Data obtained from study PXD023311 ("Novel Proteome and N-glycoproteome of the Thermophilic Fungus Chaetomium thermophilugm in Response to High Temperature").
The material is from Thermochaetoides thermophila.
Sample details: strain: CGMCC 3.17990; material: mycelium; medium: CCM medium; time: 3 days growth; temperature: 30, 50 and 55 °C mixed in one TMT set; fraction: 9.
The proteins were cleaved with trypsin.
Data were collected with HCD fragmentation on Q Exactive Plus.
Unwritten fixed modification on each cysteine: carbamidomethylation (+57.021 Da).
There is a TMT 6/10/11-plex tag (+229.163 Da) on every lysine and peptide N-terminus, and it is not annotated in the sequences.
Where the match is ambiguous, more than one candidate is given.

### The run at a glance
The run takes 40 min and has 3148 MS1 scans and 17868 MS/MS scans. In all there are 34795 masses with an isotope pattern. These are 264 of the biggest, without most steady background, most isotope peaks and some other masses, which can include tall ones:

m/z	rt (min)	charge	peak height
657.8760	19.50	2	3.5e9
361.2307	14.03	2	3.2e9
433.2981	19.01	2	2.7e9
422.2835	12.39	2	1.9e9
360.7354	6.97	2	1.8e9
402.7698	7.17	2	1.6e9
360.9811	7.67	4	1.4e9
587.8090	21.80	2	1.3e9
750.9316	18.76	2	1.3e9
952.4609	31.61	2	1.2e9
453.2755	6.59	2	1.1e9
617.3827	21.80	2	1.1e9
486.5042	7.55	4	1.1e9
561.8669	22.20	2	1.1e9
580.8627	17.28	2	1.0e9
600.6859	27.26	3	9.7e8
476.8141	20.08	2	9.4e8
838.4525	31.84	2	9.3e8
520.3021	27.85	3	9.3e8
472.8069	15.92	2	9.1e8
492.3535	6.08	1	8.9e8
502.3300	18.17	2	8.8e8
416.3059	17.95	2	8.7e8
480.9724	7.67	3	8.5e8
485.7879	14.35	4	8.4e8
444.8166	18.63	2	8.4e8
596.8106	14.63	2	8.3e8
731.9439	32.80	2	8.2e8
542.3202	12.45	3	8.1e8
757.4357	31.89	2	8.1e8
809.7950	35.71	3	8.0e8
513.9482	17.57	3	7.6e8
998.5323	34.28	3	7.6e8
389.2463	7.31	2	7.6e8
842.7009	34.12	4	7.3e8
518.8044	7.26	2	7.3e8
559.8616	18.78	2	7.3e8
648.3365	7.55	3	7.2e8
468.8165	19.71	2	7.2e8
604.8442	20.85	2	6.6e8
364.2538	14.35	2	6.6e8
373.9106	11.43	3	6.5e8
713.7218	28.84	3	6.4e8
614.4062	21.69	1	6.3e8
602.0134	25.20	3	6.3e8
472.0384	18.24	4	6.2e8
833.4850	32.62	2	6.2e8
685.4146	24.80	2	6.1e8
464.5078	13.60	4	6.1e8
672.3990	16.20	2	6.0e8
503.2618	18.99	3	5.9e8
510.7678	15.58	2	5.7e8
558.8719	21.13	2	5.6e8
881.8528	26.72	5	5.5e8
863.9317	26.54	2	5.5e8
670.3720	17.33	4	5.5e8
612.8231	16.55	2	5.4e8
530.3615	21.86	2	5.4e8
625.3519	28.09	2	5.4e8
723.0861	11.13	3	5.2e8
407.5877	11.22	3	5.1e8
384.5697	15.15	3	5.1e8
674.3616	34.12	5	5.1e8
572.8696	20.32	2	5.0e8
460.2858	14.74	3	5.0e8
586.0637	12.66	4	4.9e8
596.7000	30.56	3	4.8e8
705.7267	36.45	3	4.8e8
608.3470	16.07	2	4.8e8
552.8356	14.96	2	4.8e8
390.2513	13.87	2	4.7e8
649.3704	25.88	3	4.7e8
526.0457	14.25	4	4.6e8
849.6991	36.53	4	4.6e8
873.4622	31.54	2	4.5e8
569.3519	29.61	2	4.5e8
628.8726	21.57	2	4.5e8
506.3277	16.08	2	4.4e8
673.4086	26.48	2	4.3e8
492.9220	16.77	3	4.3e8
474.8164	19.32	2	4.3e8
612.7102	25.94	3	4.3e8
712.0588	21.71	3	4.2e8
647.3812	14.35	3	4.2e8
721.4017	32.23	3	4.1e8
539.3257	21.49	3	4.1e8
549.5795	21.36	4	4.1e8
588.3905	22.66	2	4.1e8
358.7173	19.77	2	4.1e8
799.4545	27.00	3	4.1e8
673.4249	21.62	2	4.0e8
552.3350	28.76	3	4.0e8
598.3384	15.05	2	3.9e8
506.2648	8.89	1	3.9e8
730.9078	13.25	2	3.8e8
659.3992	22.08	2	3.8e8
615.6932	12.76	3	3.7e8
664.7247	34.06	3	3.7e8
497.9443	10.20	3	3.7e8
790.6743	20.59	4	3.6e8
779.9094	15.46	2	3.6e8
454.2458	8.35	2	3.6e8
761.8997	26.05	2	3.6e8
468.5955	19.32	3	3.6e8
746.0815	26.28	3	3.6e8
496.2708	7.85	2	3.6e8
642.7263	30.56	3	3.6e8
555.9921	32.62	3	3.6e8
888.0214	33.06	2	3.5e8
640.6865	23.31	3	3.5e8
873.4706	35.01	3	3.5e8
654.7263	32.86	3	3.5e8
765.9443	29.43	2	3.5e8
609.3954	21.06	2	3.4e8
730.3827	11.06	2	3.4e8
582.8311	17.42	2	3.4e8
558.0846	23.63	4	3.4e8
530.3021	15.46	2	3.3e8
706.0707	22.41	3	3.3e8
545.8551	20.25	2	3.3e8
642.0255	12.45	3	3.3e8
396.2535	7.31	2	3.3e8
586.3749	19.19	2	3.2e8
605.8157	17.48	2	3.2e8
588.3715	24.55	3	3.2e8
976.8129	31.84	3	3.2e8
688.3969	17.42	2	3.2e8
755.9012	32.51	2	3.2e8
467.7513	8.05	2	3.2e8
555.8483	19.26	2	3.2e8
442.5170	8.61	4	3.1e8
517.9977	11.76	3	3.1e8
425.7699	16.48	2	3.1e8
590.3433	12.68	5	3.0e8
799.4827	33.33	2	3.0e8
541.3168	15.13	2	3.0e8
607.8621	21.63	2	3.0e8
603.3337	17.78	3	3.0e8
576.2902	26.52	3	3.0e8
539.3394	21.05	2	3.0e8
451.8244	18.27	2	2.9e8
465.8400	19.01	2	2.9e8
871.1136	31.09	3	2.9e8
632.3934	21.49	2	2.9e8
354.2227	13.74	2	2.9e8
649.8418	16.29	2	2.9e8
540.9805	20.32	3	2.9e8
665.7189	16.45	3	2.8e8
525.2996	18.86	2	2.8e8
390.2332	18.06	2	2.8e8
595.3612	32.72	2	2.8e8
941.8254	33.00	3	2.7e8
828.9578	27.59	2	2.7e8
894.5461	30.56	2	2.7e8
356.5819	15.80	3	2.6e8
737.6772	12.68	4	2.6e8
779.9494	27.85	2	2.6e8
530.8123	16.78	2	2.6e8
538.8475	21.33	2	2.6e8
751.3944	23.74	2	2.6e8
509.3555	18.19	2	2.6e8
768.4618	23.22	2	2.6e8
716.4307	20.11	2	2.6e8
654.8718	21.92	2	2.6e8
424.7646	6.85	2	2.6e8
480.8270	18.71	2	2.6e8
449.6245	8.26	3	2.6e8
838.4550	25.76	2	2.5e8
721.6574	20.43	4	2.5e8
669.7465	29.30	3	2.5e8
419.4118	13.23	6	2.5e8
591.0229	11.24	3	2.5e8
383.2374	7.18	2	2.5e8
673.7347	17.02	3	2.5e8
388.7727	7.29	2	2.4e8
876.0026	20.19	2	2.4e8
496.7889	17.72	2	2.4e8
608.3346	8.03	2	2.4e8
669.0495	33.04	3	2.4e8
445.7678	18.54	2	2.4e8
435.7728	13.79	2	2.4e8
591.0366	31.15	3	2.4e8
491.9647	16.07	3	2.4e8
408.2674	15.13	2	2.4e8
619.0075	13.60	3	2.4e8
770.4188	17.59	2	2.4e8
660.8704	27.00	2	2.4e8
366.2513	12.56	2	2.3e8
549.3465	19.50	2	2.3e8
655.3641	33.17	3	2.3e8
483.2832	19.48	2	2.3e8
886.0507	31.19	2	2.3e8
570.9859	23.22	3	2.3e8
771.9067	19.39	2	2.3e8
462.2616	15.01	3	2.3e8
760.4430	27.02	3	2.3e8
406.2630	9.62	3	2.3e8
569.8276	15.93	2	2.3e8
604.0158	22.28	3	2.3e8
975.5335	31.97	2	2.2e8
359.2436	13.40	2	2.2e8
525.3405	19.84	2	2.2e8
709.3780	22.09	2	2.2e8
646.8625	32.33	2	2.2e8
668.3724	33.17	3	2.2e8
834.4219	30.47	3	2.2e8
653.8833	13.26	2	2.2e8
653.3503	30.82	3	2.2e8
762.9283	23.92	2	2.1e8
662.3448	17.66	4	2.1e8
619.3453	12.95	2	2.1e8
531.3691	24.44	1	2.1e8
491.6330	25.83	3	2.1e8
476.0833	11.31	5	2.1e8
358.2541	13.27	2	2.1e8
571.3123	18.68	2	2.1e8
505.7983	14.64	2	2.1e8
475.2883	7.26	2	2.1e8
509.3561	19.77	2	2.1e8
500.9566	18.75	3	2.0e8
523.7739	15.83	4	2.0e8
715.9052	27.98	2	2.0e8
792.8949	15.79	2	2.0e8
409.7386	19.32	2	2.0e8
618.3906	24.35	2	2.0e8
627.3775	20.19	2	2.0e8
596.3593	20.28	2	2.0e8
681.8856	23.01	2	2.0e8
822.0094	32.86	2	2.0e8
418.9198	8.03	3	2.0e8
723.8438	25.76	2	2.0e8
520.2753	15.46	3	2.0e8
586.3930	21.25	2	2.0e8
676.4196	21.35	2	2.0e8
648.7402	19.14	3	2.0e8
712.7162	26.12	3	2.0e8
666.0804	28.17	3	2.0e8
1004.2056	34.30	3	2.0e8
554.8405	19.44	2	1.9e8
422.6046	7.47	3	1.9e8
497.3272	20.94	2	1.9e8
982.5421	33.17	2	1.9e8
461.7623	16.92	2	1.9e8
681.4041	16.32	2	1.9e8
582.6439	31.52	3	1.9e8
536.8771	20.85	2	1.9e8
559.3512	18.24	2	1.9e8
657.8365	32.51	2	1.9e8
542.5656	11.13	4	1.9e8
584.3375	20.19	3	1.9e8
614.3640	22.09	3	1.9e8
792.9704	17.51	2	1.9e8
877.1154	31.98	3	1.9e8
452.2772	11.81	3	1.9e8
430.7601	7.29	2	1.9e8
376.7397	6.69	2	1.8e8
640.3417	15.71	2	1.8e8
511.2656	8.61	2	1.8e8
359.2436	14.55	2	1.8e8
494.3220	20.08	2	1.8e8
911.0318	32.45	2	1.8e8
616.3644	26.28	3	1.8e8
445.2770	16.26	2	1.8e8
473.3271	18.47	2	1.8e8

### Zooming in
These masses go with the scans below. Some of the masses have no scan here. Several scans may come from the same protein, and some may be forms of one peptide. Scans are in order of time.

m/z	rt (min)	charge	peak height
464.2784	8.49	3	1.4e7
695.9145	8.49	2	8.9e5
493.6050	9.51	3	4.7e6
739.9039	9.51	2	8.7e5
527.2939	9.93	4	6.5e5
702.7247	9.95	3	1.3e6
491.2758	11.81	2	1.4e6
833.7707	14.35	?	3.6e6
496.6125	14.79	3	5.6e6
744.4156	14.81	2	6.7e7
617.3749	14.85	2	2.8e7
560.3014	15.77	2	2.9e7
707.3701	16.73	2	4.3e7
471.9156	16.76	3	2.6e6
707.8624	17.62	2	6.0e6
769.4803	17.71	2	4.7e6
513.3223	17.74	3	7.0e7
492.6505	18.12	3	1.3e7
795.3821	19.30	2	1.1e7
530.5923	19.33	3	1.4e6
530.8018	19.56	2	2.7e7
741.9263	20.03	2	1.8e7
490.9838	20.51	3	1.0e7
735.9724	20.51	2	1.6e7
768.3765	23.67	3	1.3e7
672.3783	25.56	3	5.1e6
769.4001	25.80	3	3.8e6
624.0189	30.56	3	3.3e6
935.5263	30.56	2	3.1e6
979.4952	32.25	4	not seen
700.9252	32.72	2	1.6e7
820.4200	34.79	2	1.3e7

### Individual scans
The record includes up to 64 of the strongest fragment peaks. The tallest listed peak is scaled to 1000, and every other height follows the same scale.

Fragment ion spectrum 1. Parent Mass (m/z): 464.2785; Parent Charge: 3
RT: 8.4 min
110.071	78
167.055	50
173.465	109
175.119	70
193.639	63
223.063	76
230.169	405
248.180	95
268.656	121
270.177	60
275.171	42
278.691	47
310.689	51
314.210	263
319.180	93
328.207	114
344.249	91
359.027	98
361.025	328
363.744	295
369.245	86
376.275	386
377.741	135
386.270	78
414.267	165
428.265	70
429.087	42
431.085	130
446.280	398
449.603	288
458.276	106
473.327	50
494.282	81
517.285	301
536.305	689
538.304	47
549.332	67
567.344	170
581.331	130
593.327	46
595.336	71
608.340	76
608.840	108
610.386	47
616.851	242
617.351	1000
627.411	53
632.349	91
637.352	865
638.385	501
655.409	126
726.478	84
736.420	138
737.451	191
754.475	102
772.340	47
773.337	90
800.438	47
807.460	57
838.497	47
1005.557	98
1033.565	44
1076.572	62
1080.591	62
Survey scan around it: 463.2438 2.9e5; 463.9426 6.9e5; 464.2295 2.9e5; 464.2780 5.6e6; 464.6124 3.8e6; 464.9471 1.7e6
Top candidate: RPTAVTCK
Match probability: 0.99
Source protein: Aspartokinase (CTHT_0067780, G0SGW2, Chaetomium thermophilum)
Explained peaks: 193.639 is b1^2+; 230.169 is whole tag; 268.656 is y2^2+; 319.180 is y3^2+; 328.207 is b4^2+; 376.275 is y1; 377.741 is b5^2+; 386.270 is b1; 428.265 is b6^2+; 458.276 is precursor-H2O^3+; 494.282 is y7-H2O^2+; 536.305 is y2; 567.344 is b3-NH3; 627.411 is a4; 637.352 is y3; 638.385 is b4-NH3; 655.409 is b4; 726.478 is a5; 736.420 is y4; 737.451 is b5-NH3; 754.475 is b5; 807.460 is y5; 838.497 is b6-NH3; 1005.557 is y7

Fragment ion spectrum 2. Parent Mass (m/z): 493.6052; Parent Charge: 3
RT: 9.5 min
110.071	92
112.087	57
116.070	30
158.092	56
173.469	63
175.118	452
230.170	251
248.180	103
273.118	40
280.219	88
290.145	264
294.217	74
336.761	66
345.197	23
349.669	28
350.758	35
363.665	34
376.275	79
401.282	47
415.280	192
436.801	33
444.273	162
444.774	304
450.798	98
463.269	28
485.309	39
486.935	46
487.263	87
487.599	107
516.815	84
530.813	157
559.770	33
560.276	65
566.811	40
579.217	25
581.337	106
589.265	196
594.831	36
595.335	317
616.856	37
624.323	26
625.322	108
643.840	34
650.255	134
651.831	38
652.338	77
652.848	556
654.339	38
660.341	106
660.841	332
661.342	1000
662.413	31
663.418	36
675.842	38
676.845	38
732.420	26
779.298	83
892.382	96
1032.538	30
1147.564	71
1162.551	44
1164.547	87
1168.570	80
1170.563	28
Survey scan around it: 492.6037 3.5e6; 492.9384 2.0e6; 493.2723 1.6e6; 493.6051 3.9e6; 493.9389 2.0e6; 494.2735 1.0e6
Top candidate: KIEACEDR
Match probability: 0.99
Source protein: Aspartokinase (CTHT_0067780, G0SGW2, Chaetomium thermophilum)
Explained peaks: 112.087 is R-NH3 immonium; 158.092 is y1-NH3; 175.118 is y1; 230.170 is whole tag; 273.118 is y2-NH3; 290.145 is y2; 294.217 is b1^2+; 350.758 is b2^2+; 415.280 is b3^2+; 450.798 is b4^2+; 487.599 is precursor-H2O^3+; 530.813 is b5^2+; 579.217 is y4; 595.335 is b6^2+; 643.840 is b7-H2O^2+; 650.255 is y5; 652.848 is b7^2+; 779.298 is y6; 892.382 is y7

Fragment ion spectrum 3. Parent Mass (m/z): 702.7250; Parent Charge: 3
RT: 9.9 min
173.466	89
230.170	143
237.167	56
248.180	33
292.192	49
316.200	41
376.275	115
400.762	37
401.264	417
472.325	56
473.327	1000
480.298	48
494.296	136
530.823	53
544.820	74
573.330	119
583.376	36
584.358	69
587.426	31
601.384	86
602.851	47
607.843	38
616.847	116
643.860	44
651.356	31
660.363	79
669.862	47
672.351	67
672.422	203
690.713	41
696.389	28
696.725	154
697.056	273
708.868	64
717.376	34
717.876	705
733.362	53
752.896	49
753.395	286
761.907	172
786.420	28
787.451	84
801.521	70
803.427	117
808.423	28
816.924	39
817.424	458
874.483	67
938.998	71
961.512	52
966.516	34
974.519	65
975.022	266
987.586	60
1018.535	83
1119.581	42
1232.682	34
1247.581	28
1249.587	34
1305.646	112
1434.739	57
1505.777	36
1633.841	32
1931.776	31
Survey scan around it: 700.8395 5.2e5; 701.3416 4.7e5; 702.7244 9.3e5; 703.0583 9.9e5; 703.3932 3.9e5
Top candidate: KVDGETGSSDAQPK
Match probability: 0.99
Source protein: Uncharacterized protein (CTHT_0020530, G0S3C6, Chaetomium thermophilum)
Explained peaks: 230.170 is whole tag; 237.167 is y2^2+; 376.275 is y1; 401.264 is b3^2+; 473.327 is y2; 494.296 is b5^2+; 544.820 is b6^2+; 573.330 is b7^2+; 583.376 is y3-H2O; 584.358 is y3-NH3; 587.426 is b1; 601.384 is y3; 607.843 is b8-H2O^2+; 616.847 is b8^2+; 651.356 is b9-H2O^2+; 660.363 is b9^2+; 672.422 is y4; 696.725 is precursor-H2O^3+; 697.056 is precursor-H2O^3+ M+1; 708.868 is b10-H2O^2+; 717.876 is b10^2+; 753.395 is b11^2+; 787.451 is y5; 801.521 is b3; 808.423 is b12-H2O^2+; 817.424 is b12^2+; 874.483 is y6; 961.512 is y7; 987.586 is b5; 1018.535 is y8; 1119.581 is y9; 1232.682 is b8; 1305.646 is y11; 1434.739 is b10; 1505.777 is b11; 1633.841 is b12

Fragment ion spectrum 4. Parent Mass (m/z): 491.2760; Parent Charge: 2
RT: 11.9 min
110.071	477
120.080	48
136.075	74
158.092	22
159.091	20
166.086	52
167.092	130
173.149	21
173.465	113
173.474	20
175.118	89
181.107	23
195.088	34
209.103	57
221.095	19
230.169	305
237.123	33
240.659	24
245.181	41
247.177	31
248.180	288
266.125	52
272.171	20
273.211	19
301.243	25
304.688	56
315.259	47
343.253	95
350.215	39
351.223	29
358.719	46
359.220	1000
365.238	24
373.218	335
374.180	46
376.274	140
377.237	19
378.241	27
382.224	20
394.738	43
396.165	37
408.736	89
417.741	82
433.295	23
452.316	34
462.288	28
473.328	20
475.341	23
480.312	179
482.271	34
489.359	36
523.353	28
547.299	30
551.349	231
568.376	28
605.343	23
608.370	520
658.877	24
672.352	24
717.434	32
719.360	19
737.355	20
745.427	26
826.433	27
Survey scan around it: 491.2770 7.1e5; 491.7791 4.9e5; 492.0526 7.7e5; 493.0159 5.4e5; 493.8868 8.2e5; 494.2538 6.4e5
Top candidate: LHAGHAF
Match probability: 0.95
Source protein: leucine--tRNA ligase (CTHT_0015400, G0S1Z5, Chaetomium thermophilum)
Explained peaks: 110.071 is H immonium; 120.080 is F immonium; 166.086 is y1; 167.092 is internal-GH-CO; 181.107 is internal-HA-CO; 195.088 is internal-GH; 209.103 is internal-HA; 230.169 is whole tag; 237.123 is y2; 266.125 is internal-HAG; 304.688 is b4^2+; 315.259 is a1; 343.253 is b1; 373.218 is b5^2+; 374.180 is y3; 408.736 is b6^2+; 452.316 is a2; 480.312 is b2; 482.271 is precursor-H2O^2+; 523.353 is a3; 551.349 is b3; 608.370 is b4; 717.434 is a5; 745.427 is b5

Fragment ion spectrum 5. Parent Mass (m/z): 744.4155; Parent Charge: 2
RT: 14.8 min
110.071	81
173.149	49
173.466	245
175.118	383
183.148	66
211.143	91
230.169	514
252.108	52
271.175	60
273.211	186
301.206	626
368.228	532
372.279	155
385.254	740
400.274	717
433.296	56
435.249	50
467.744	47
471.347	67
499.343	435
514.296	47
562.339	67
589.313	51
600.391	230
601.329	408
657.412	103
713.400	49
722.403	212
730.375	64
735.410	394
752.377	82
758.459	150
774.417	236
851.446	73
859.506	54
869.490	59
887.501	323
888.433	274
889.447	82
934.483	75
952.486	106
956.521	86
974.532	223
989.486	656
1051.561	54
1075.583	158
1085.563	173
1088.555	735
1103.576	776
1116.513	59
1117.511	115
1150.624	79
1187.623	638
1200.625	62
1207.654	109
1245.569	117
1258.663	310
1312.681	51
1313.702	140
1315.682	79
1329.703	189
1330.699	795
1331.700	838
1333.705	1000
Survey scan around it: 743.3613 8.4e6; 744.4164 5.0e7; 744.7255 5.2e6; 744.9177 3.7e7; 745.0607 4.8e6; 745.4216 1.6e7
Top candidate: AVVTGTESEPLR
Match probability: 0.99
Source protein: Large ribosomal subunit protein bL21m (CTHT_0009050, G0S078, Chaetomium thermophilum)
Explained peaks: 175.118 is y1; 183.148 is internal-PL-CO; 211.143 is internal-PL; 230.169 is whole tag; 271.175 is y2-NH3; 273.211 is a1; 301.206 is b1; 368.228 is y3-NH3; 372.279 is a2; 385.254 is y3; 400.274 is b2; 471.347 is a3; 499.343 is b3; 514.296 is y4; 600.391 is b4; 601.329 is y5; 657.412 is b5; 730.375 is y6; 735.410 is precursor-H2O^2+; 758.459 is b6; 859.506 is a7; 869.490 is b7-H2O; 887.501 is b7; 888.433 is y8; 956.521 is b8-H2O; 974.532 is b8; 989.486 is y9; 1075.583 is a9; 1085.563 is b9-H2O; 1088.555 is y10; 1103.576 is b9; 1187.623 is y11; 1200.625 is b10; 1313.702 is b11

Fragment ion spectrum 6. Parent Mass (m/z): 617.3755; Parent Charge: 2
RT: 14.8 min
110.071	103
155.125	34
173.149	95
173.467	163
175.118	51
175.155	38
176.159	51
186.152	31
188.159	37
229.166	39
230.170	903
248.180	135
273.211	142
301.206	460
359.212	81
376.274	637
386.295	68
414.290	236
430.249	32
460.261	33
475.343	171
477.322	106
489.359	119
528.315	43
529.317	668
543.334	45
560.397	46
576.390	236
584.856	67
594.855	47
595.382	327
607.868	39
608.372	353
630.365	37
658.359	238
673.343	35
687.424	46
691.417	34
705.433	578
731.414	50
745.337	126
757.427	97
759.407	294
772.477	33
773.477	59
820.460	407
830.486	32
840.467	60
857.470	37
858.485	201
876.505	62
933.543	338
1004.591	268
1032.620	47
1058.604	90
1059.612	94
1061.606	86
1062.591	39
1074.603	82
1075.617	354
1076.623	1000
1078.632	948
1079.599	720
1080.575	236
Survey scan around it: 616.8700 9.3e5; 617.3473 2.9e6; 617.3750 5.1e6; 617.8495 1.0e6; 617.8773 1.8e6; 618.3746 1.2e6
Top candidate: AIDETVK
Match probability: 0.95
Source protein: Uncharacterized protein (CTHT_0020530, G0S3C6, Chaetomium thermophilum)
Explained peaks: 230.170 is whole tag; 273.211 is a1; 301.206 is b1; 376.274 is y1; 386.295 is a2; 414.290 is b2; 475.343 is y2; 529.317 is b3; 576.390 is y3; 608.372 is precursor-H2O^2+; 630.365 is a4; 658.359 is b4; 687.424 is y4-H2O; 705.433 is y4; 731.414 is a5; 759.407 is b5; 820.460 is y5; 840.467 is b6-H2O; 933.543 is y6

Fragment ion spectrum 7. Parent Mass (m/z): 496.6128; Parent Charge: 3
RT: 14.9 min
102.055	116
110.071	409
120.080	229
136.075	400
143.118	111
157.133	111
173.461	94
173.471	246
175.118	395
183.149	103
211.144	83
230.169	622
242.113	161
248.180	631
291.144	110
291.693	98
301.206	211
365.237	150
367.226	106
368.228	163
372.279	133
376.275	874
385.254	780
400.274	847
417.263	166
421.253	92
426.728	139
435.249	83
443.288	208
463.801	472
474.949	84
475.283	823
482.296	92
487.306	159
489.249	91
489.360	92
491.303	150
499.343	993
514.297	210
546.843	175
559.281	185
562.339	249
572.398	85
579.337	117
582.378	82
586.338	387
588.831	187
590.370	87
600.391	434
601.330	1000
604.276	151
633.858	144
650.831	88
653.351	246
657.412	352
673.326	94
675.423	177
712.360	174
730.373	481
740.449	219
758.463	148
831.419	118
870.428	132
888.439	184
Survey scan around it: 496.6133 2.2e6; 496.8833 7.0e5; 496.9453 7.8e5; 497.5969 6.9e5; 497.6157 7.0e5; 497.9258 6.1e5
Same neutral mass as scan 5, in a different charge state and at about the same time. The peaks in common include scan 5's b5, b6, y1, y3, y4, y5, y6 and y8.
Top candidate: AVVTGTESEPLR
Match probability: 0.99
Source protein: Large ribosomal subunit protein bL21m (CTHT_0009050, G0S078, Chaetomium thermophilum)
Explained peaks: 102.055 is E immonium; 175.118 is y1; 183.149 is internal-PL-CO; 211.144 is internal-PL; 230.169 is whole tag; 301.206 is b1; 368.228 is y3-NH3; 372.279 is a2; 385.254 is y3; 400.274 is b2; 499.343 is b3; 514.297 is y4; 572.398 is a4; 582.378 is b4-H2O; 600.391 is b4; 601.330 is y5; 657.412 is b5; 712.360 is y6-H2O; 730.373 is y6; 740.449 is b6-H2O; 758.463 is b6; 831.419 is y7; 870.428 is y8-H2O; 888.439 is y8

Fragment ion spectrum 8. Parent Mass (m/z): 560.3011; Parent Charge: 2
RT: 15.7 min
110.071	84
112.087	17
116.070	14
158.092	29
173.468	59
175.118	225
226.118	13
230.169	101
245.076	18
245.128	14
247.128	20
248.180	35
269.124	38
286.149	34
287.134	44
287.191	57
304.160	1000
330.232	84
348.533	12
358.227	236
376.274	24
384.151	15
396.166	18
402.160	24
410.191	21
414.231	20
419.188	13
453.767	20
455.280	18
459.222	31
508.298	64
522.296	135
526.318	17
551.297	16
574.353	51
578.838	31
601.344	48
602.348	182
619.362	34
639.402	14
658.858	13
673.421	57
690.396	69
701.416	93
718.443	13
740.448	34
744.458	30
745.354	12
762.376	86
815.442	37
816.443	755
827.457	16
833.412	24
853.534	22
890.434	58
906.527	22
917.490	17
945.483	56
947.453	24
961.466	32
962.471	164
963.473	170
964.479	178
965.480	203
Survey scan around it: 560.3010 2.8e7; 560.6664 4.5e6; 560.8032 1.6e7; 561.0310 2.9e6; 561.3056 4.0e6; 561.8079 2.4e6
Top candidate: GAPFVDER
Match probability: 0.99
Source protein: Large ribosomal subunit protein bL21m (CTHT_0009050, G0S078, Chaetomium thermophilum)
Explained peaks: 112.087 is R-NH3 immonium; 158.092 is y1-NH3; 175.118 is y1; 230.169 is whole tag; 245.076 is internal-DE; 245.128 is internal-PF; 286.149 is y2-H2O; 287.134 is y2-NH3; 287.191 is b1; 304.160 is y2; 330.232 is a2; 358.227 is b2; 402.160 is y3-NH3; 419.188 is y3; 455.280 is b3; 459.222 is internal-PFVD; 551.297 is precursor-H2O^2+; 574.353 is a4; 602.348 is b4; 673.421 is a5; 701.416 is b5; 745.354 is y6-NH3; 762.376 is y6; 816.443 is b6; 833.412 is y7; 917.490 is a7; 945.483 is b7

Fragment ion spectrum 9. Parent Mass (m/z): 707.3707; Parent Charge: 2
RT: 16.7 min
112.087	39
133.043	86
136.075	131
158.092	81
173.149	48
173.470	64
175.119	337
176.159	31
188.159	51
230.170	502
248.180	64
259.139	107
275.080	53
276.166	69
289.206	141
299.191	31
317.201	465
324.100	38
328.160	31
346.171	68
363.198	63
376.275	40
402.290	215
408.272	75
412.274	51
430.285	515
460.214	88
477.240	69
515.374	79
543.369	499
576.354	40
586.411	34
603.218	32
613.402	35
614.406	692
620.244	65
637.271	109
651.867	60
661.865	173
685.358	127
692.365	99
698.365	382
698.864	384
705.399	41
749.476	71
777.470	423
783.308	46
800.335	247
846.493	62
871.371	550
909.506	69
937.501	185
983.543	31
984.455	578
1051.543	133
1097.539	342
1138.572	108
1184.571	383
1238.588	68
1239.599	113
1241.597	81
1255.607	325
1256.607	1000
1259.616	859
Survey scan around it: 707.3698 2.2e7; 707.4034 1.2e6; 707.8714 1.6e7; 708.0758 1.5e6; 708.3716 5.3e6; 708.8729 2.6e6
Top candidate: SIIAYCNSTR
Match probability: 0.99
Source protein: Guanine nucleotide-binding protein subunit gamma (CTHT_0069370, G0SHB0, Chaetomium thermophilum)
Explained peaks: 112.087 is R-NH3 immonium; 133.043 is C(cam) immonium; 136.075 is Y immonium; 158.092 is y1-NH3; 175.119 is y1; 230.170 is whole tag; 259.139 is y2-NH3; 275.080 is internal-CN; 276.166 is y2; 289.206 is a1; 317.201 is b1; 324.100 is internal-YC; 346.171 is y3-NH3; 363.198 is y3; 402.290 is a2; 412.274 is b2-H2O; 430.285 is b2; 460.214 is y4-NH3; 477.240 is y4; 515.374 is a3; 543.369 is b3; 586.411 is a4; 614.406 is b4; 620.244 is y5-NH3; 637.271 is y5; 698.365 is precursor-H2O^2+; 698.864 is precursor-NH3^2+; 749.476 is a5; 777.470 is b5; 783.308 is y6-NH3; 800.335 is y6; 871.371 is y7; 909.506 is a6; 937.501 is b6; 984.455 is y8; 1051.543 is b7; 1097.539 is y9; 1138.572 is b8

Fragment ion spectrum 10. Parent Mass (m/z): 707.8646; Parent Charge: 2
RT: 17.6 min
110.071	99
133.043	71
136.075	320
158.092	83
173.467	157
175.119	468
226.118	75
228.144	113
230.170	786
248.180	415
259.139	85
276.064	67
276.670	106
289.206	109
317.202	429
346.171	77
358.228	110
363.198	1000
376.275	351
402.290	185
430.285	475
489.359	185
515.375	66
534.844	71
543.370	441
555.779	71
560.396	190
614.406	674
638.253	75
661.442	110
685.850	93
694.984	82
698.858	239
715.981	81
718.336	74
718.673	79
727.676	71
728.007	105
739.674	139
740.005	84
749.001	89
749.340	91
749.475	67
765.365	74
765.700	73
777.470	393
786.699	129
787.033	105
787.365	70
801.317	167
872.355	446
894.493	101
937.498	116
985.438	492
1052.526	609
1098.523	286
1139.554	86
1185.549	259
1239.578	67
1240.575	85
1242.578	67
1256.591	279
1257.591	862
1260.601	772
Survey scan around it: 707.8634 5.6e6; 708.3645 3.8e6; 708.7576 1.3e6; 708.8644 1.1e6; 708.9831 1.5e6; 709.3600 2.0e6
Relative to scan 9, the neutral mass is about 0.99 Da heavier. The peaks in common include that scan's b1, b2, b3, b4, b5, b6, y1 and y3. Moved by the same mass: scan 9's b7 to 1052.526, b8 to 1139.554, y5 to 638.253, y6 to 801.317, y7 to 872.355.
Top candidate: SIIAYCN[+0.9840]STR
Match probability: 0.99
Source protein: Guanine nucleotide-binding protein subunit gamma (CTHT_0069370, G0SHB0, Chaetomium thermophilum)
Explained peaks: 133.043 is C(cam) immonium; 136.075 is Y immonium; 158.092 is y1-NH3; 175.119 is y1; 230.170 is whole tag; 259.139 is y2-NH3; 276.064 is internal-CN[+0.9840]; 289.206 is a1; 317.202 is b1; 346.171 is y3-NH3; 363.198 is y3; 402.290 is a2; 430.285 is b2; 515.375 is a3; 543.370 is b3; 614.406 is b4; 638.253 is y5; 698.858 is precursor-H2O^2+; 749.475 is a5; 777.470 is b5; 801.317 is y6; 872.355 is y7; 937.498 is b6; 985.438 is y8; 1052.526 is b7; 1098.523 is y9; 1139.554 is b8

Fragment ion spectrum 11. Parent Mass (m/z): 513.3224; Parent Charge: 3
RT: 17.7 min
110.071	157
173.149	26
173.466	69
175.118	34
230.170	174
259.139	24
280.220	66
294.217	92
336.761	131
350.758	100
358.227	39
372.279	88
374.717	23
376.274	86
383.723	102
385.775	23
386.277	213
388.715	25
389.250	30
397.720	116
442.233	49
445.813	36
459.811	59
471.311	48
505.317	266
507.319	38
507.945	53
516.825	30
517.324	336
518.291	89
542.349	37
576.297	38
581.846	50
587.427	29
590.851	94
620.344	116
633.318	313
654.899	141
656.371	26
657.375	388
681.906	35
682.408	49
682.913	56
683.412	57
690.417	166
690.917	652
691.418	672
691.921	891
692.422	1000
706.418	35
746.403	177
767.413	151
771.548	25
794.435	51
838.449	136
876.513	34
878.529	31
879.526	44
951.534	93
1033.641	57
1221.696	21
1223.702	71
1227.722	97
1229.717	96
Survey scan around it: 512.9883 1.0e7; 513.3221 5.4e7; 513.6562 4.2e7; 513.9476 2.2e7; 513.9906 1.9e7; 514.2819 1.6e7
Top candidate: KLAFDEK
Match probability: 0.99
Source protein: leucine--tRNA ligase (CTHT_0015400, G0S1Z5, Chaetomium thermophilum)
Explained peaks: 230.170 is whole tag; 294.217 is b1^2+; 350.758 is b2^2+; 376.274 is y1; 386.277 is b3^2+; 459.811 is b4^2+; 505.317 is y2; 507.319 is precursor-H2O^3+; 517.324 is b5^2+; 581.846 is b6^2+; 587.427 is b1; 620.344 is y3; 767.413 is y4; 771.548 is b3; 838.449 is y5; 951.534 is y6; 1033.641 is b5
Probably co-isolated: QLADHIDEITR, charge 3, m/z 513.95; its peaks: 175.118 is y1; 389.250 is y3; 471.311 is b2; 518.291 is y4; 542.349 is b3; 633.318 is y5; 657.375 is b4; 746.403 is y6; 794.435 is b5

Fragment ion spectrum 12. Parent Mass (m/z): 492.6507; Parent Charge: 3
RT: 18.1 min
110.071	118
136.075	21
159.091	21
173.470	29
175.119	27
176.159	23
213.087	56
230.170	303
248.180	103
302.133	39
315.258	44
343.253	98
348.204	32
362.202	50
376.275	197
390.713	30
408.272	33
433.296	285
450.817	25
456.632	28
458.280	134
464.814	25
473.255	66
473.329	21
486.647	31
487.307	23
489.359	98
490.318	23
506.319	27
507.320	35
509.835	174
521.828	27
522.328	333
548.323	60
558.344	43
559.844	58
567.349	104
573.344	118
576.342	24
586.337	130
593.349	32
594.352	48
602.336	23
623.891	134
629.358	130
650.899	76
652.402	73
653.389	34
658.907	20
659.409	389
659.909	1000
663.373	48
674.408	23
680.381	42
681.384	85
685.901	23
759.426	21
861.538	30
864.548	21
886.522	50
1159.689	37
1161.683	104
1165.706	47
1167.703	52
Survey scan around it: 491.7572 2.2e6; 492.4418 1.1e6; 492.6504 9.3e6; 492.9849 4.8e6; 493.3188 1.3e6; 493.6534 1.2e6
Top candidate: LDKLDGK
Match probability: 0.99
Source protein: Nuclear protein localization protein 4 (CTHT_0009420, G0S0B4, Chaetomium thermophilum)
Explained peaks: 230.170 is whole tag; 315.258 is a1; 343.253 is b1; 376.275 is y1; 408.272 is b3^2+; 433.296 is y2; 458.280 is b2; 464.814 is b4^2+; 486.647 is precursor-H2O^3+; 509.835 is y5^2+; 522.328 is b5^2+; 548.323 is y3; 558.344 is y6-H2O^2+; 567.349 is y6^2+

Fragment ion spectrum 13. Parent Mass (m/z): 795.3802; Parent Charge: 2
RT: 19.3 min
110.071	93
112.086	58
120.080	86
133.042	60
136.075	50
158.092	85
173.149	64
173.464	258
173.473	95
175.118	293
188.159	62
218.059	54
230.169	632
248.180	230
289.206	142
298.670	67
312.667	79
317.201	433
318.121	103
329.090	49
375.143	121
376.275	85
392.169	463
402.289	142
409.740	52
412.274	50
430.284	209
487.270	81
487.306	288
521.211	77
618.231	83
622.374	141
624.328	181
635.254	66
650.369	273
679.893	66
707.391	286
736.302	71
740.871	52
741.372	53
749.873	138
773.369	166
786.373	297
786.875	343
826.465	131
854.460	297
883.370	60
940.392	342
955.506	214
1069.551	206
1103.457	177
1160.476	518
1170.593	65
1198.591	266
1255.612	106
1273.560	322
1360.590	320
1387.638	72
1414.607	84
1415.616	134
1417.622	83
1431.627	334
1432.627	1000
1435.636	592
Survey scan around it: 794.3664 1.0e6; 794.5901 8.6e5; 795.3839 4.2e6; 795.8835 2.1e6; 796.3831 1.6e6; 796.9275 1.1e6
Top candidate: SLGYGFTNEGCR
Match probability: 0.99
Source protein: Myb-like domain-containing protein (CTHT_0006120, G0RYB7, Chaetomium thermophilum)
Explained peaks: 112.086 is R-NH3 immonium; 120.080 is F immonium; 133.042 is C(cam) immonium; 136.075 is Y immonium; 158.092 is y1-NH3; 175.118 is y1; 218.059 is internal-GC; 230.169 is whole tag; 289.206 is a1; 317.201 is b1; 318.121 is y2-NH3; 375.143 is y3-NH3; 392.169 is y3; 402.289 is a2; 412.274 is b2-H2O; 430.284 is b2; 487.306 is b3; 521.211 is y4; 618.231 is y5-NH3; 622.374 is a4; 635.254 is y5; 650.369 is b4; 707.391 is b5; 736.302 is y6; 786.373 is precursor-H2O^2+; 786.875 is precursor-NH3^2+; 826.465 is a6; 854.460 is b6; 883.370 is y7; 940.392 is y8; 955.506 is b7; 1069.551 is b8; 1103.457 is y9; 1160.476 is y10; 1170.593 is a9; 1198.591 is b9; 1255.612 is b10; 1273.560 is y11

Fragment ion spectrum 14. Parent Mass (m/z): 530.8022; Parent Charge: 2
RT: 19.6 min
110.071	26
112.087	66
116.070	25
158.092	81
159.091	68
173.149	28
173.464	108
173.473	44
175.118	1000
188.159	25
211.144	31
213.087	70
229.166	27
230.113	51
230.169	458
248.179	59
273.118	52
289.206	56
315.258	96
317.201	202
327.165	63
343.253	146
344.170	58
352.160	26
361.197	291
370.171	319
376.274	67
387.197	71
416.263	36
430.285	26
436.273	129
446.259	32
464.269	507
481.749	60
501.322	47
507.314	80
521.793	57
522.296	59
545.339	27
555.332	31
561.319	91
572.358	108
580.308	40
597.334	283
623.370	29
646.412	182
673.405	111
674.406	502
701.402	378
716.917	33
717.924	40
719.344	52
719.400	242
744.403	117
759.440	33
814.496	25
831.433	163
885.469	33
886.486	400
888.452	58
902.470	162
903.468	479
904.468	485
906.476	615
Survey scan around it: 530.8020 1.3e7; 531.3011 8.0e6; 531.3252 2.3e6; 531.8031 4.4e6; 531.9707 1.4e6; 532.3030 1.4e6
Top candidate: SFPLPDR
Match probability: 0.95
Source protein: Vacuolar protein sorting-associated protein 74 (CTHT_0017380, G0S2I8, Chaetomium thermophilum)
Explained peaks: 112.087 is R-NH3 immonium; 158.092 is y1-NH3; 175.118 is y1; 211.144 is internal-PL; 213.087 is internal-PD; 230.169 is whole tag; 273.118 is y2-NH3; 289.206 is a1; 317.201 is b1; 370.171 is y3-NH3; 387.197 is y3; 436.273 is a2; 446.259 is b2-H2O; 464.269 is b2; 521.793 is precursor-H2O^2+; 522.296 is precursor-H2O^2+ M+1; 561.319 is b3; 580.308 is y5-NH3; 597.334 is y5; 646.412 is a4; 674.406 is b4; 744.403 is y6; 886.486 is b6

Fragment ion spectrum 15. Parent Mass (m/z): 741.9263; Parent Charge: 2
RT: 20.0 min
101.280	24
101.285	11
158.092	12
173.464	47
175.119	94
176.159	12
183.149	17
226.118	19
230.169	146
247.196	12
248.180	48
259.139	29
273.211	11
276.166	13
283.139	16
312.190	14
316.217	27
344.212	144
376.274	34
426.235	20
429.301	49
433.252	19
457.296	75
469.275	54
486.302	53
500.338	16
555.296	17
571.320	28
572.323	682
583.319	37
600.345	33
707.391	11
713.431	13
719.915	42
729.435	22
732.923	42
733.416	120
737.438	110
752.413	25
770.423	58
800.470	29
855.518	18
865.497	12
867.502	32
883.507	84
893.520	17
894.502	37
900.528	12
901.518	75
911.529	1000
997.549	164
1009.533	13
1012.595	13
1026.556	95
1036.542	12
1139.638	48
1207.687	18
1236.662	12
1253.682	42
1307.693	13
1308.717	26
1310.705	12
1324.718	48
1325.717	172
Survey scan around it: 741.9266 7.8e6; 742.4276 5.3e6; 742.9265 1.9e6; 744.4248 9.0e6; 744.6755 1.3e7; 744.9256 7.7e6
Top candidate: NIDPTINPITR
Match probability: 0.99
Source protein: Myb-like domain-containing protein (CTHT_0006120, G0RYB7, Chaetomium thermophilum)
Explained peaks: 158.092 is y1-NH3; 175.119 is y1; 230.169 is whole tag; 259.139 is y2-NH3; 276.166 is y2; 312.190 is internal-PTI; 316.217 is a1; 344.212 is b1; 426.235 is internal-PTIN; 429.301 is a2; 457.296 is b2; 469.275 is y4-NH3; 486.302 is y4; 555.296 is b3-NH3; 572.323 is b3; 583.319 is y5-NH3; 600.345 is y5; 713.431 is y6; 732.923 is precursor-H2O^2+; 733.416 is precursor-NH3^2+; 752.413 is b5-H2O; 770.423 is b5; 865.497 is b6-H2O; 883.507 is b6; 893.520 is y8-H2O; 894.502 is y8-NH3; 911.529 is y8; 997.549 is b7; 1009.533 is y9-NH3; 1026.556 is y9; 1139.638 is y10; 1207.687 is b9

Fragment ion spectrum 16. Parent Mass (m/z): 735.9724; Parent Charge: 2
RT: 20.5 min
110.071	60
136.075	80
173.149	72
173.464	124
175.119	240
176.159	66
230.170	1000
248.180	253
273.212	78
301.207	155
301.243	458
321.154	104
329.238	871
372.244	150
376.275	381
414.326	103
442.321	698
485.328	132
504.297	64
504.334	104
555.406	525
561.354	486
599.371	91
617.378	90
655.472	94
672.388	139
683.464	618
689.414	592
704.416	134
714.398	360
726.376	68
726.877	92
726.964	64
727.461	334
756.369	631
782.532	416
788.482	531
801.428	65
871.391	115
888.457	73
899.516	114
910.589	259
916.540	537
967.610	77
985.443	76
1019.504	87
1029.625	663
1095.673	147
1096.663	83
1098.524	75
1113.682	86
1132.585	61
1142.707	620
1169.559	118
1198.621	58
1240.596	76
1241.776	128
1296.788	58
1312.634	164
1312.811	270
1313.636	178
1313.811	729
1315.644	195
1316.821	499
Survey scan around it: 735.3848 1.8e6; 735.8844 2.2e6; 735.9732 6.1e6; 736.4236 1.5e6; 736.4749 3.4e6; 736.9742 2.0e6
Top candidate: VILQVQGQK
Match probability: 0.99
Source protein: Putative mitochondrial carnitine protein (CTHT_0035320, G0S6R4, Chaetomium thermophilum)
Explained peaks: 230.170 is whole tag; 301.243 is a1; 329.238 is b1; 376.275 is y1; 414.326 is a2; 442.321 is b2; 504.334 is y2; 555.406 is b3; 561.354 is y3; 655.472 is a4; 672.388 is y4-NH3; 683.464 is b4; 689.414 is y4; 726.964 is precursor-H2O^2+; 727.461 is precursor-NH3^2+; 782.532 is b5; 788.482 is y5; 899.516 is y6-NH3; 910.589 is b6; 916.540 is y6; 967.610 is b7; 1029.625 is y7; 1095.673 is b8; 1142.707 is y8

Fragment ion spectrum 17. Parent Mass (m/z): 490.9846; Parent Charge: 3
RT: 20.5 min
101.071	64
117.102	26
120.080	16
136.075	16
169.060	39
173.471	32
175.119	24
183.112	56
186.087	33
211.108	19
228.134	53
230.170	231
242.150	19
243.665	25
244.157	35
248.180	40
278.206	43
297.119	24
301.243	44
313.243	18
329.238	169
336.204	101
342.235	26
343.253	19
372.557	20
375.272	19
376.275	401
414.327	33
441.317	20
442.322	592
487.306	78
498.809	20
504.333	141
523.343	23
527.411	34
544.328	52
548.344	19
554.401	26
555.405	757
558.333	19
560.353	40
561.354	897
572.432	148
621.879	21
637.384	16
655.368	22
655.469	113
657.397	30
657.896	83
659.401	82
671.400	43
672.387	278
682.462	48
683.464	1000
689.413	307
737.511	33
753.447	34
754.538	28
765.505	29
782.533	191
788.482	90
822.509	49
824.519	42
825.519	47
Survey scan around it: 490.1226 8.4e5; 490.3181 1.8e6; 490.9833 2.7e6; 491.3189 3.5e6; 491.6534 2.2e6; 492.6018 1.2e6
Same neutral mass as scan 16, at another charge and at about the same time. Shared peaks include that scan's b3, b4, b5, y1, y2, y3, y4 and y5.
Top candidate: VILQVQGQK
Match probability: 0.99
Source protein: Putative mitochondrial carnitine protein (CTHT_0035320, G0S6R4, Chaetomium thermophilum)
Explained peaks: 101.071 is Q immonium; 186.087 is internal-QG; 228.134 is internal-QV; 230.170 is whole tag; 242.150 is internal-LQ; 244.157 is y2-NH3^2+; 301.243 is a1; 329.238 is b1; 376.275 is y1; 414.327 is a2; 442.322 is b2; 487.306 is y2-NH3; 504.333 is y2; 527.411 is a3; 544.328 is y3-NH3; 555.405 is b3; 561.354 is y3; 655.469 is a4; 671.400 is y4-H2O; 672.387 is y4-NH3; 683.464 is b4; 689.413 is y4; 754.538 is a5; 765.505 is b5-NH3; 782.533 is b5; 788.482 is y5

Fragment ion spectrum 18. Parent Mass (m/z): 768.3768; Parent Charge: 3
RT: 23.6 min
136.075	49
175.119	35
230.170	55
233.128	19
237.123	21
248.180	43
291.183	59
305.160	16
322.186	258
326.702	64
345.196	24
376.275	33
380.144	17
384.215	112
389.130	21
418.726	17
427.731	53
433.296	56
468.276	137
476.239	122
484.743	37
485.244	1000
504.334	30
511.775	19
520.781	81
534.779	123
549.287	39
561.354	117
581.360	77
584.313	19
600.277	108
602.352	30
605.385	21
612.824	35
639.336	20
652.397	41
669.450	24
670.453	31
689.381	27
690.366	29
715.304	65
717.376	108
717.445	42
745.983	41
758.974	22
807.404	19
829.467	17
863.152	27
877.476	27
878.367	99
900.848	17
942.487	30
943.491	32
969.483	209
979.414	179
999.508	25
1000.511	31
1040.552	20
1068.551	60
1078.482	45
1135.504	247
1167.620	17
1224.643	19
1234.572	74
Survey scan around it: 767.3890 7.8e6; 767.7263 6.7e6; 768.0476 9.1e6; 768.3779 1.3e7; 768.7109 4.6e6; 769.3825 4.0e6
Top candidate: THLADSDVVGVTYDYDFR via the M+1 peak
Match probability: 0.99
Source protein: nitric oxide dioxygenase (CTHT_0058780, G0SCY1, Chaetomium thermophilum)
Explained peaks: 136.075 is Y immonium; 175.119 is y1; 230.170 is whole tag; 291.183 is b3^2+; 305.160 is y2-NH3; 322.186 is y2; 326.702 is b4^2+; 380.144 is internal-TYD; 384.215 is b5^2+; 389.130 is internal-ADSD; 418.726 is b6-H2O^2+; 427.731 is b6^2+; 468.276 is b2; 476.239 is b7-H2O^2+; 485.244 is b7^2+; 534.779 is b8^2+; 581.360 is b3; 584.313 is b9^2+; 600.277 is y4; 612.824 is b10^2+; 652.397 is b4; 715.304 is y5; 878.367 is y6; 969.483 is b7; 979.414 is y7; 1040.552 is a8; 1068.551 is b8; 1078.482 is y8; 1135.504 is y9; 1167.620 is b9; 1224.643 is b10; 1234.572 is y10

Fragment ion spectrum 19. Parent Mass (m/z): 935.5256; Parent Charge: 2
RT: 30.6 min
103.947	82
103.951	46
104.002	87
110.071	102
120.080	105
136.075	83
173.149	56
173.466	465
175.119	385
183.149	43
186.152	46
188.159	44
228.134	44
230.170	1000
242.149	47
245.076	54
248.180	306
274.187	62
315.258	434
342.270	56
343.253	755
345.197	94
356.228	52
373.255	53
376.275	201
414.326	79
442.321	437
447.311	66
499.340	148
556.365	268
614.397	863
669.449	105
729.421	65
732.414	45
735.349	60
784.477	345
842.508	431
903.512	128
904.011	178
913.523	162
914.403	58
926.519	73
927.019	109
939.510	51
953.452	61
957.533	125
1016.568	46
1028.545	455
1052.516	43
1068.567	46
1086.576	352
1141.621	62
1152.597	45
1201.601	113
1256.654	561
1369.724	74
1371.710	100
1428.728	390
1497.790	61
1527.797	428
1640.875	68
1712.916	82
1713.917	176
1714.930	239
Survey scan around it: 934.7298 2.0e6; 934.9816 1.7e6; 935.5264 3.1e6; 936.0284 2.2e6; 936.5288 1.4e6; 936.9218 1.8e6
Top candidate: IVGGLDEDLDLQVVR
Match probability: 0.99
Source protein: Putative GTP binding protein (CTHT_0012160, G0S131, Chaetomium thermophilum)
Explained peaks: 175.119 is y1; 228.134 is internal-QV; 230.170 is whole tag; 242.149 is internal-LQ; 245.076 is internal-DE; 274.187 is y2; 315.258 is a1; 343.253 is b1; 356.228 is y3-NH3; 373.255 is y3; 414.326 is a2; 442.321 is b2; 499.340 is b3; 556.365 is b4; 614.397 is y5; 669.449 is b5; 729.421 is y6; 784.477 is b6; 842.508 is y7; 913.523 is b7; 926.519 is precursor-H2O^2+; 927.019 is precursor-NH3^2+; 957.533 is y8; 1028.545 is b8; 1068.567 is y9-H2O; 1086.576 is y9; 1141.621 is b9; 1201.601 is y10; 1256.654 is b10; 1371.710 is y12; 1428.728 is y13; 1497.790 is b12; 1527.797 is y14

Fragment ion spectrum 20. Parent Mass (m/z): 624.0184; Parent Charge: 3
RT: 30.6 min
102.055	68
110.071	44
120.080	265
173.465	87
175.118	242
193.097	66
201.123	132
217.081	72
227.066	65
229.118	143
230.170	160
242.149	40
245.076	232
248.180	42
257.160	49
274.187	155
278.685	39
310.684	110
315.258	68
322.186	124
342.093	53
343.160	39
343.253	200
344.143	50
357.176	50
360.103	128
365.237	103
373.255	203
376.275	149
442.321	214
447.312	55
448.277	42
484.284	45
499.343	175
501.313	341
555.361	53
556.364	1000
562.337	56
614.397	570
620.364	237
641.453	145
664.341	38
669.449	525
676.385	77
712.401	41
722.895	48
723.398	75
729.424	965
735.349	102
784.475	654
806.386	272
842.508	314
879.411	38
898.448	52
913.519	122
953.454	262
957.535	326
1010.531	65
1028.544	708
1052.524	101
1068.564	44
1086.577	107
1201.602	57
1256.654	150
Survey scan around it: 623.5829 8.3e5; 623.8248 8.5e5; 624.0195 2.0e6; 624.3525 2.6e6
Same neutral mass as scan 19, at another charge and at about the same time. The peaks in common include that scan's y2, y3, y5, y6, y7, y8, y9 and y10.
Top candidate: IVGGLDEDLDLQVVR
Match probability: 0.99
Source protein: Putative GTP binding protein (CTHT_0012160, G0S131, Chaetomium thermophilum)
Explained peaks: 102.055 is E immonium; 175.118 is y1; 201.123 is internal-LD-CO; 217.081 is internal-DE-CO; 227.066 is internal-DE-H2O; 229.118 is internal-LD; 230.170 is whole tag; 242.149 is internal-LQ; 245.076 is internal-DE; 257.160 is y2-NH3; 274.187 is y2; 315.258 is a1; 342.093 is internal-DED-H2O; 343.160 is internal-GGLD; 343.253 is b1; 344.143 is internal-DLD; 357.176 is internal-DLQ; 360.103 is internal-DED; 373.255 is y3; 442.321 is b2; 484.284 is y4-NH3; 499.343 is b3; 501.313 is y4; 556.364 is b4; 614.397 is y5; 641.453 is a5; 669.449 is b5; 712.401 is y6-NH3; 729.424 is y6; 784.475 is b6; 842.508 is y7; 913.519 is b7; 957.535 is y8; 1010.531 is b8-H2O; 1028.544 is b8; 1068.564 is y9-H2O; 1086.577 is y9; 1201.602 is y10; 1256.654 is b10

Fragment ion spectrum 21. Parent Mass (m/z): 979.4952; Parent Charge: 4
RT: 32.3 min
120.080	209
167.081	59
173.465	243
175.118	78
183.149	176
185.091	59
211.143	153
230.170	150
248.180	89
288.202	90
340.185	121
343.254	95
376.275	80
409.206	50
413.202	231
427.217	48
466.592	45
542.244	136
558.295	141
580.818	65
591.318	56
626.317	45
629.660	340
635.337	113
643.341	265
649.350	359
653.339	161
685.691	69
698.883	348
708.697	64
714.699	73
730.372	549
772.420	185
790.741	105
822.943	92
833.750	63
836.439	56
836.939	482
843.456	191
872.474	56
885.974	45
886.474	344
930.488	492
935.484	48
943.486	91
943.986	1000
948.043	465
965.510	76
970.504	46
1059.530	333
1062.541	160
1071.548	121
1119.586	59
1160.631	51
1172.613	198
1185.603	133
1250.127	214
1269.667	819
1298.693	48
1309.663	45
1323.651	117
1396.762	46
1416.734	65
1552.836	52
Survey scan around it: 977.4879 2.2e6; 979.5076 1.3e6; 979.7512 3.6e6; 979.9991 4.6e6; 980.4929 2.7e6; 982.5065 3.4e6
Top candidate: KWEEEHVFEVDAPSIDEFPLESISPEELR
Match probability: 0.99
Source protein: leucine--tRNA ligase (CTHT_0015400, G0S1Z5, Chaetomium thermophilum)
Explained peaks: 120.080 is F immonium; 167.081 is internal-PS-H2O; 175.118 is y1; 183.149 is internal-PL-CO; 185.091 is internal-PS; 211.143 is internal-PL; 230.170 is whole tag; 288.202 is y2; 340.185 is internal-PLE; 413.202 is internal-PSID; 427.217 is internal-PLES; 542.244 is internal-PSIDE; 558.295 is b9^3+; 580.818 is b5^2+; 591.318 is b10^3+; 626.317 is y5-NH3; 629.660 is b11^3+; 635.337 is y11^2+; 643.341 is y5; 649.350 is b6^2+; 653.339 is b12^3+; 685.691 is b13^3+; 698.883 is b7^2+; 714.699 is b14^3+; 730.372 is y6; 772.420 is b8^2+; 790.741 is b16^3+; 833.750 is b17^3+; 836.939 is b9^2+; 843.456 is y7; 886.474 is b10^2+; 930.488 is y8; 943.986 is b11^2+; 970.504 is b12-H2O^2+; 1059.530 is y9; 1062.541 is b23^3+; 1071.548 is b14^2+; 1160.631 is b5; 1172.613 is y10; 1185.603 is b16^2+; 1250.127 is b17^2+; 1269.667 is y11; 1323.651 is b18^2+; 1396.762 is b7; 1416.734 is y12

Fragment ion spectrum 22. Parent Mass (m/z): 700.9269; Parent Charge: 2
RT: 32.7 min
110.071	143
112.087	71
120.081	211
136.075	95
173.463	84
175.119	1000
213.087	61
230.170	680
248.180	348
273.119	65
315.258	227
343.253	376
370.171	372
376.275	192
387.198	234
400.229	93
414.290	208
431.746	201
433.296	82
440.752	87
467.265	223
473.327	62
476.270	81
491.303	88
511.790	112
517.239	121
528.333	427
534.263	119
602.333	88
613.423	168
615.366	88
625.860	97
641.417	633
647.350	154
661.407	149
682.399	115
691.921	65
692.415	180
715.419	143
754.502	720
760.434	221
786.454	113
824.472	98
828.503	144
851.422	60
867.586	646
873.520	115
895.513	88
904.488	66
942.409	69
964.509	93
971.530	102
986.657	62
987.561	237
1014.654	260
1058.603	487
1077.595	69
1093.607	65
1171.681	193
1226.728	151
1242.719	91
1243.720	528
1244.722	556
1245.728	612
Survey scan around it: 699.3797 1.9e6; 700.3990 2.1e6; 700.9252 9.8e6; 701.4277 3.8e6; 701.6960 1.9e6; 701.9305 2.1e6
Top candidate: LANIILFPDR
Match probability: 0.99
Source protein: Uncharacterized protein (CTHT_0020530, G0S3C6, Chaetomium thermophilum)
Explained peaks: 112.087 is R-NH3 immonium; 120.081 is F immonium; 175.119 is y1; 213.087 is internal-PD; 230.170 is whole tag; 273.119 is y2-NH3; 315.258 is a1; 343.253 is b1; 370.171 is y3-NH3; 387.198 is y3; 414.290 is b2; 517.239 is y4-NH3; 528.333 is b3; 534.263 is y4; 613.423 is a4; 641.417 is b4; 647.350 is y5; 691.921 is precursor-H2O^2+; 692.415 is precursor-NH3^2+; 754.502 is b5; 760.434 is y6; 867.586 is b6; 873.520 is y7; 986.657 is a7; 987.561 is y8; 1014.654 is b7; 1058.603 is y9; 1226.728 is b9

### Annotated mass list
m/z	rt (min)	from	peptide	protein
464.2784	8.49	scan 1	RPTAVTCK	Aspartokinase (G0SGW2)
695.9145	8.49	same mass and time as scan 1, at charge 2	RPTAVTCK	Aspartokinase (G0SGW2)
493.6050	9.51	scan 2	KIEACEDR	Aspartokinase (G0SGW2)
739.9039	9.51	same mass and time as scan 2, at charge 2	KIEACEDR	Aspartokinase (G0SGW2)
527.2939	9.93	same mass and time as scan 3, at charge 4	KVDGETGSSDAQPK	Uncharacterized protein (G0S3C6)
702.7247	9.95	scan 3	KVDGETGSSDAQPK	Uncharacterized protein (G0S3C6)
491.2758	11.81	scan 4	LHAGHAF	leucine--tRNA ligase (G0S1Z5)
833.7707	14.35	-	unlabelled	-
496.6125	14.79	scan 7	AVVTGTESEPLR	Large ribosomal subunit protein bL21m (G0S078)
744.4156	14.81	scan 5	AVVTGTESEPLR	Large ribosomal subunit protein bL21m (G0S078)
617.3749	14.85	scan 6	AIDETVK	Uncharacterized protein (G0S3C6)
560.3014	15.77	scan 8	GAPFVDER	Large ribosomal subunit protein bL21m (G0S078)
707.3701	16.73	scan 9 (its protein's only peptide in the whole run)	SIIAYCNSTR	Guanine nucleotide-binding protein subunit gamma (G0SHB0) (rests on one peptide)
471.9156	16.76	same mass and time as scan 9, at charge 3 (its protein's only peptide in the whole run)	SIIAYCNSTR	Guanine nucleotide-binding protein subunit gamma (G0SHB0) (rests on one peptide)
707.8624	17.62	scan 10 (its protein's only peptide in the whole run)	SIIAYCN[+0.9840]STR	Guanine nucleotide-binding protein subunit gamma (G0SHB0) (rests on one peptide)
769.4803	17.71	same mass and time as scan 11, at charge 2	KLAFDEK	leucine--tRNA ligase (G0S1Z5)
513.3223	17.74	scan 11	KLAFDEK	leucine--tRNA ligase (G0S1Z5)
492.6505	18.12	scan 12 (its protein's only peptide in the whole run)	LDKLDGK	Nuclear protein localization protein 4 (G0S0B4) (rests on one peptide)
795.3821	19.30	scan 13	SLGYGFTNEGCR	Myb-like domain-containing protein (G0RYB7)
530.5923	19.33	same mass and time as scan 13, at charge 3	SLGYGFTNEGCR	Myb-like domain-containing protein (G0RYB7)
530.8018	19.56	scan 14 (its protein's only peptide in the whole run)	SFPLPDR	Vacuolar protein sorting-associated protein 74 (G0S2I8) (rests on one peptide)
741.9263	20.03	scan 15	NIDPTINPITR	Myb-like domain-containing protein (G0RYB7)
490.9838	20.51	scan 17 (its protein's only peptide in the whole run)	VILQVQGQK	Putative mitochondrial carnitine protein (G0S6R4) (rests on one peptide)
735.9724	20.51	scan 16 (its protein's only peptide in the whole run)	VILQVQGQK	Putative mitochondrial carnitine protein (G0S6R4) (rests on one peptide)
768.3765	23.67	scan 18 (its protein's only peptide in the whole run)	THLADSDVVGVTYDYDFR via the M+1 peak	nitric oxide dioxygenase (G0SCY1) (rests on one peptide)
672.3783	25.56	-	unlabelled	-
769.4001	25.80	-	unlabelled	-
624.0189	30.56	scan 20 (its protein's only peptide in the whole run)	IVGGLDEDLDLQVVR	Putative GTP binding protein (G0S131) (rests on one peptide)
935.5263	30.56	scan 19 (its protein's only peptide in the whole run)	IVGGLDEDLDLQVVR	Putative GTP binding protein (G0S131) (rests on one peptide)
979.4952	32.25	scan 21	KWEEEHVFEVDAPSIDEFPLESISPEELR	leucine--tRNA ligase (G0S1Z5)
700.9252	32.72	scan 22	LANIILFPDR	Uncharacterized protein (G0S3C6)
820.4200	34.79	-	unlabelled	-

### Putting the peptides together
- Scans 1 and 2: 2 peptides of Aspartokinase (CTHT_0067780, G0SGW2, Chaetomium thermophilum). These scans cover residues 208-215 and 359-366 of its 512 residues.
- Scans 3, 6 and 22: 3 peptides of Uncharacterized protein (CTHT_0020530, G0S3C6, Chaetomium thermophilum). These scans cover residues 398-404, 856-869 and 901-910 of its 1033 residues.
- Scans 4, 11 and 21: 3 peptides of leucine--tRNA ligase (CTHT_0015400, G0S1Z5, Chaetomium thermophilum). These scans cover residues 40-68, 87-93 and 1050-1056 of its 1121 residues.
- Scans 5, 7 and 8: 2 peptides of Large ribosomal subunit protein bL21m (CTHT_0009050, G0S078, Chaetomium thermophilum). These scans cover residues 165-172 and 178-189 of its 229 residues.
- Scans 13 and 15: 2 peptides of Myb-like domain-containing protein (CTHT_0006120, G0RYB7, Chaetomium thermophilum). These scans cover residues 40-51 and 76-86 of its 329 residues.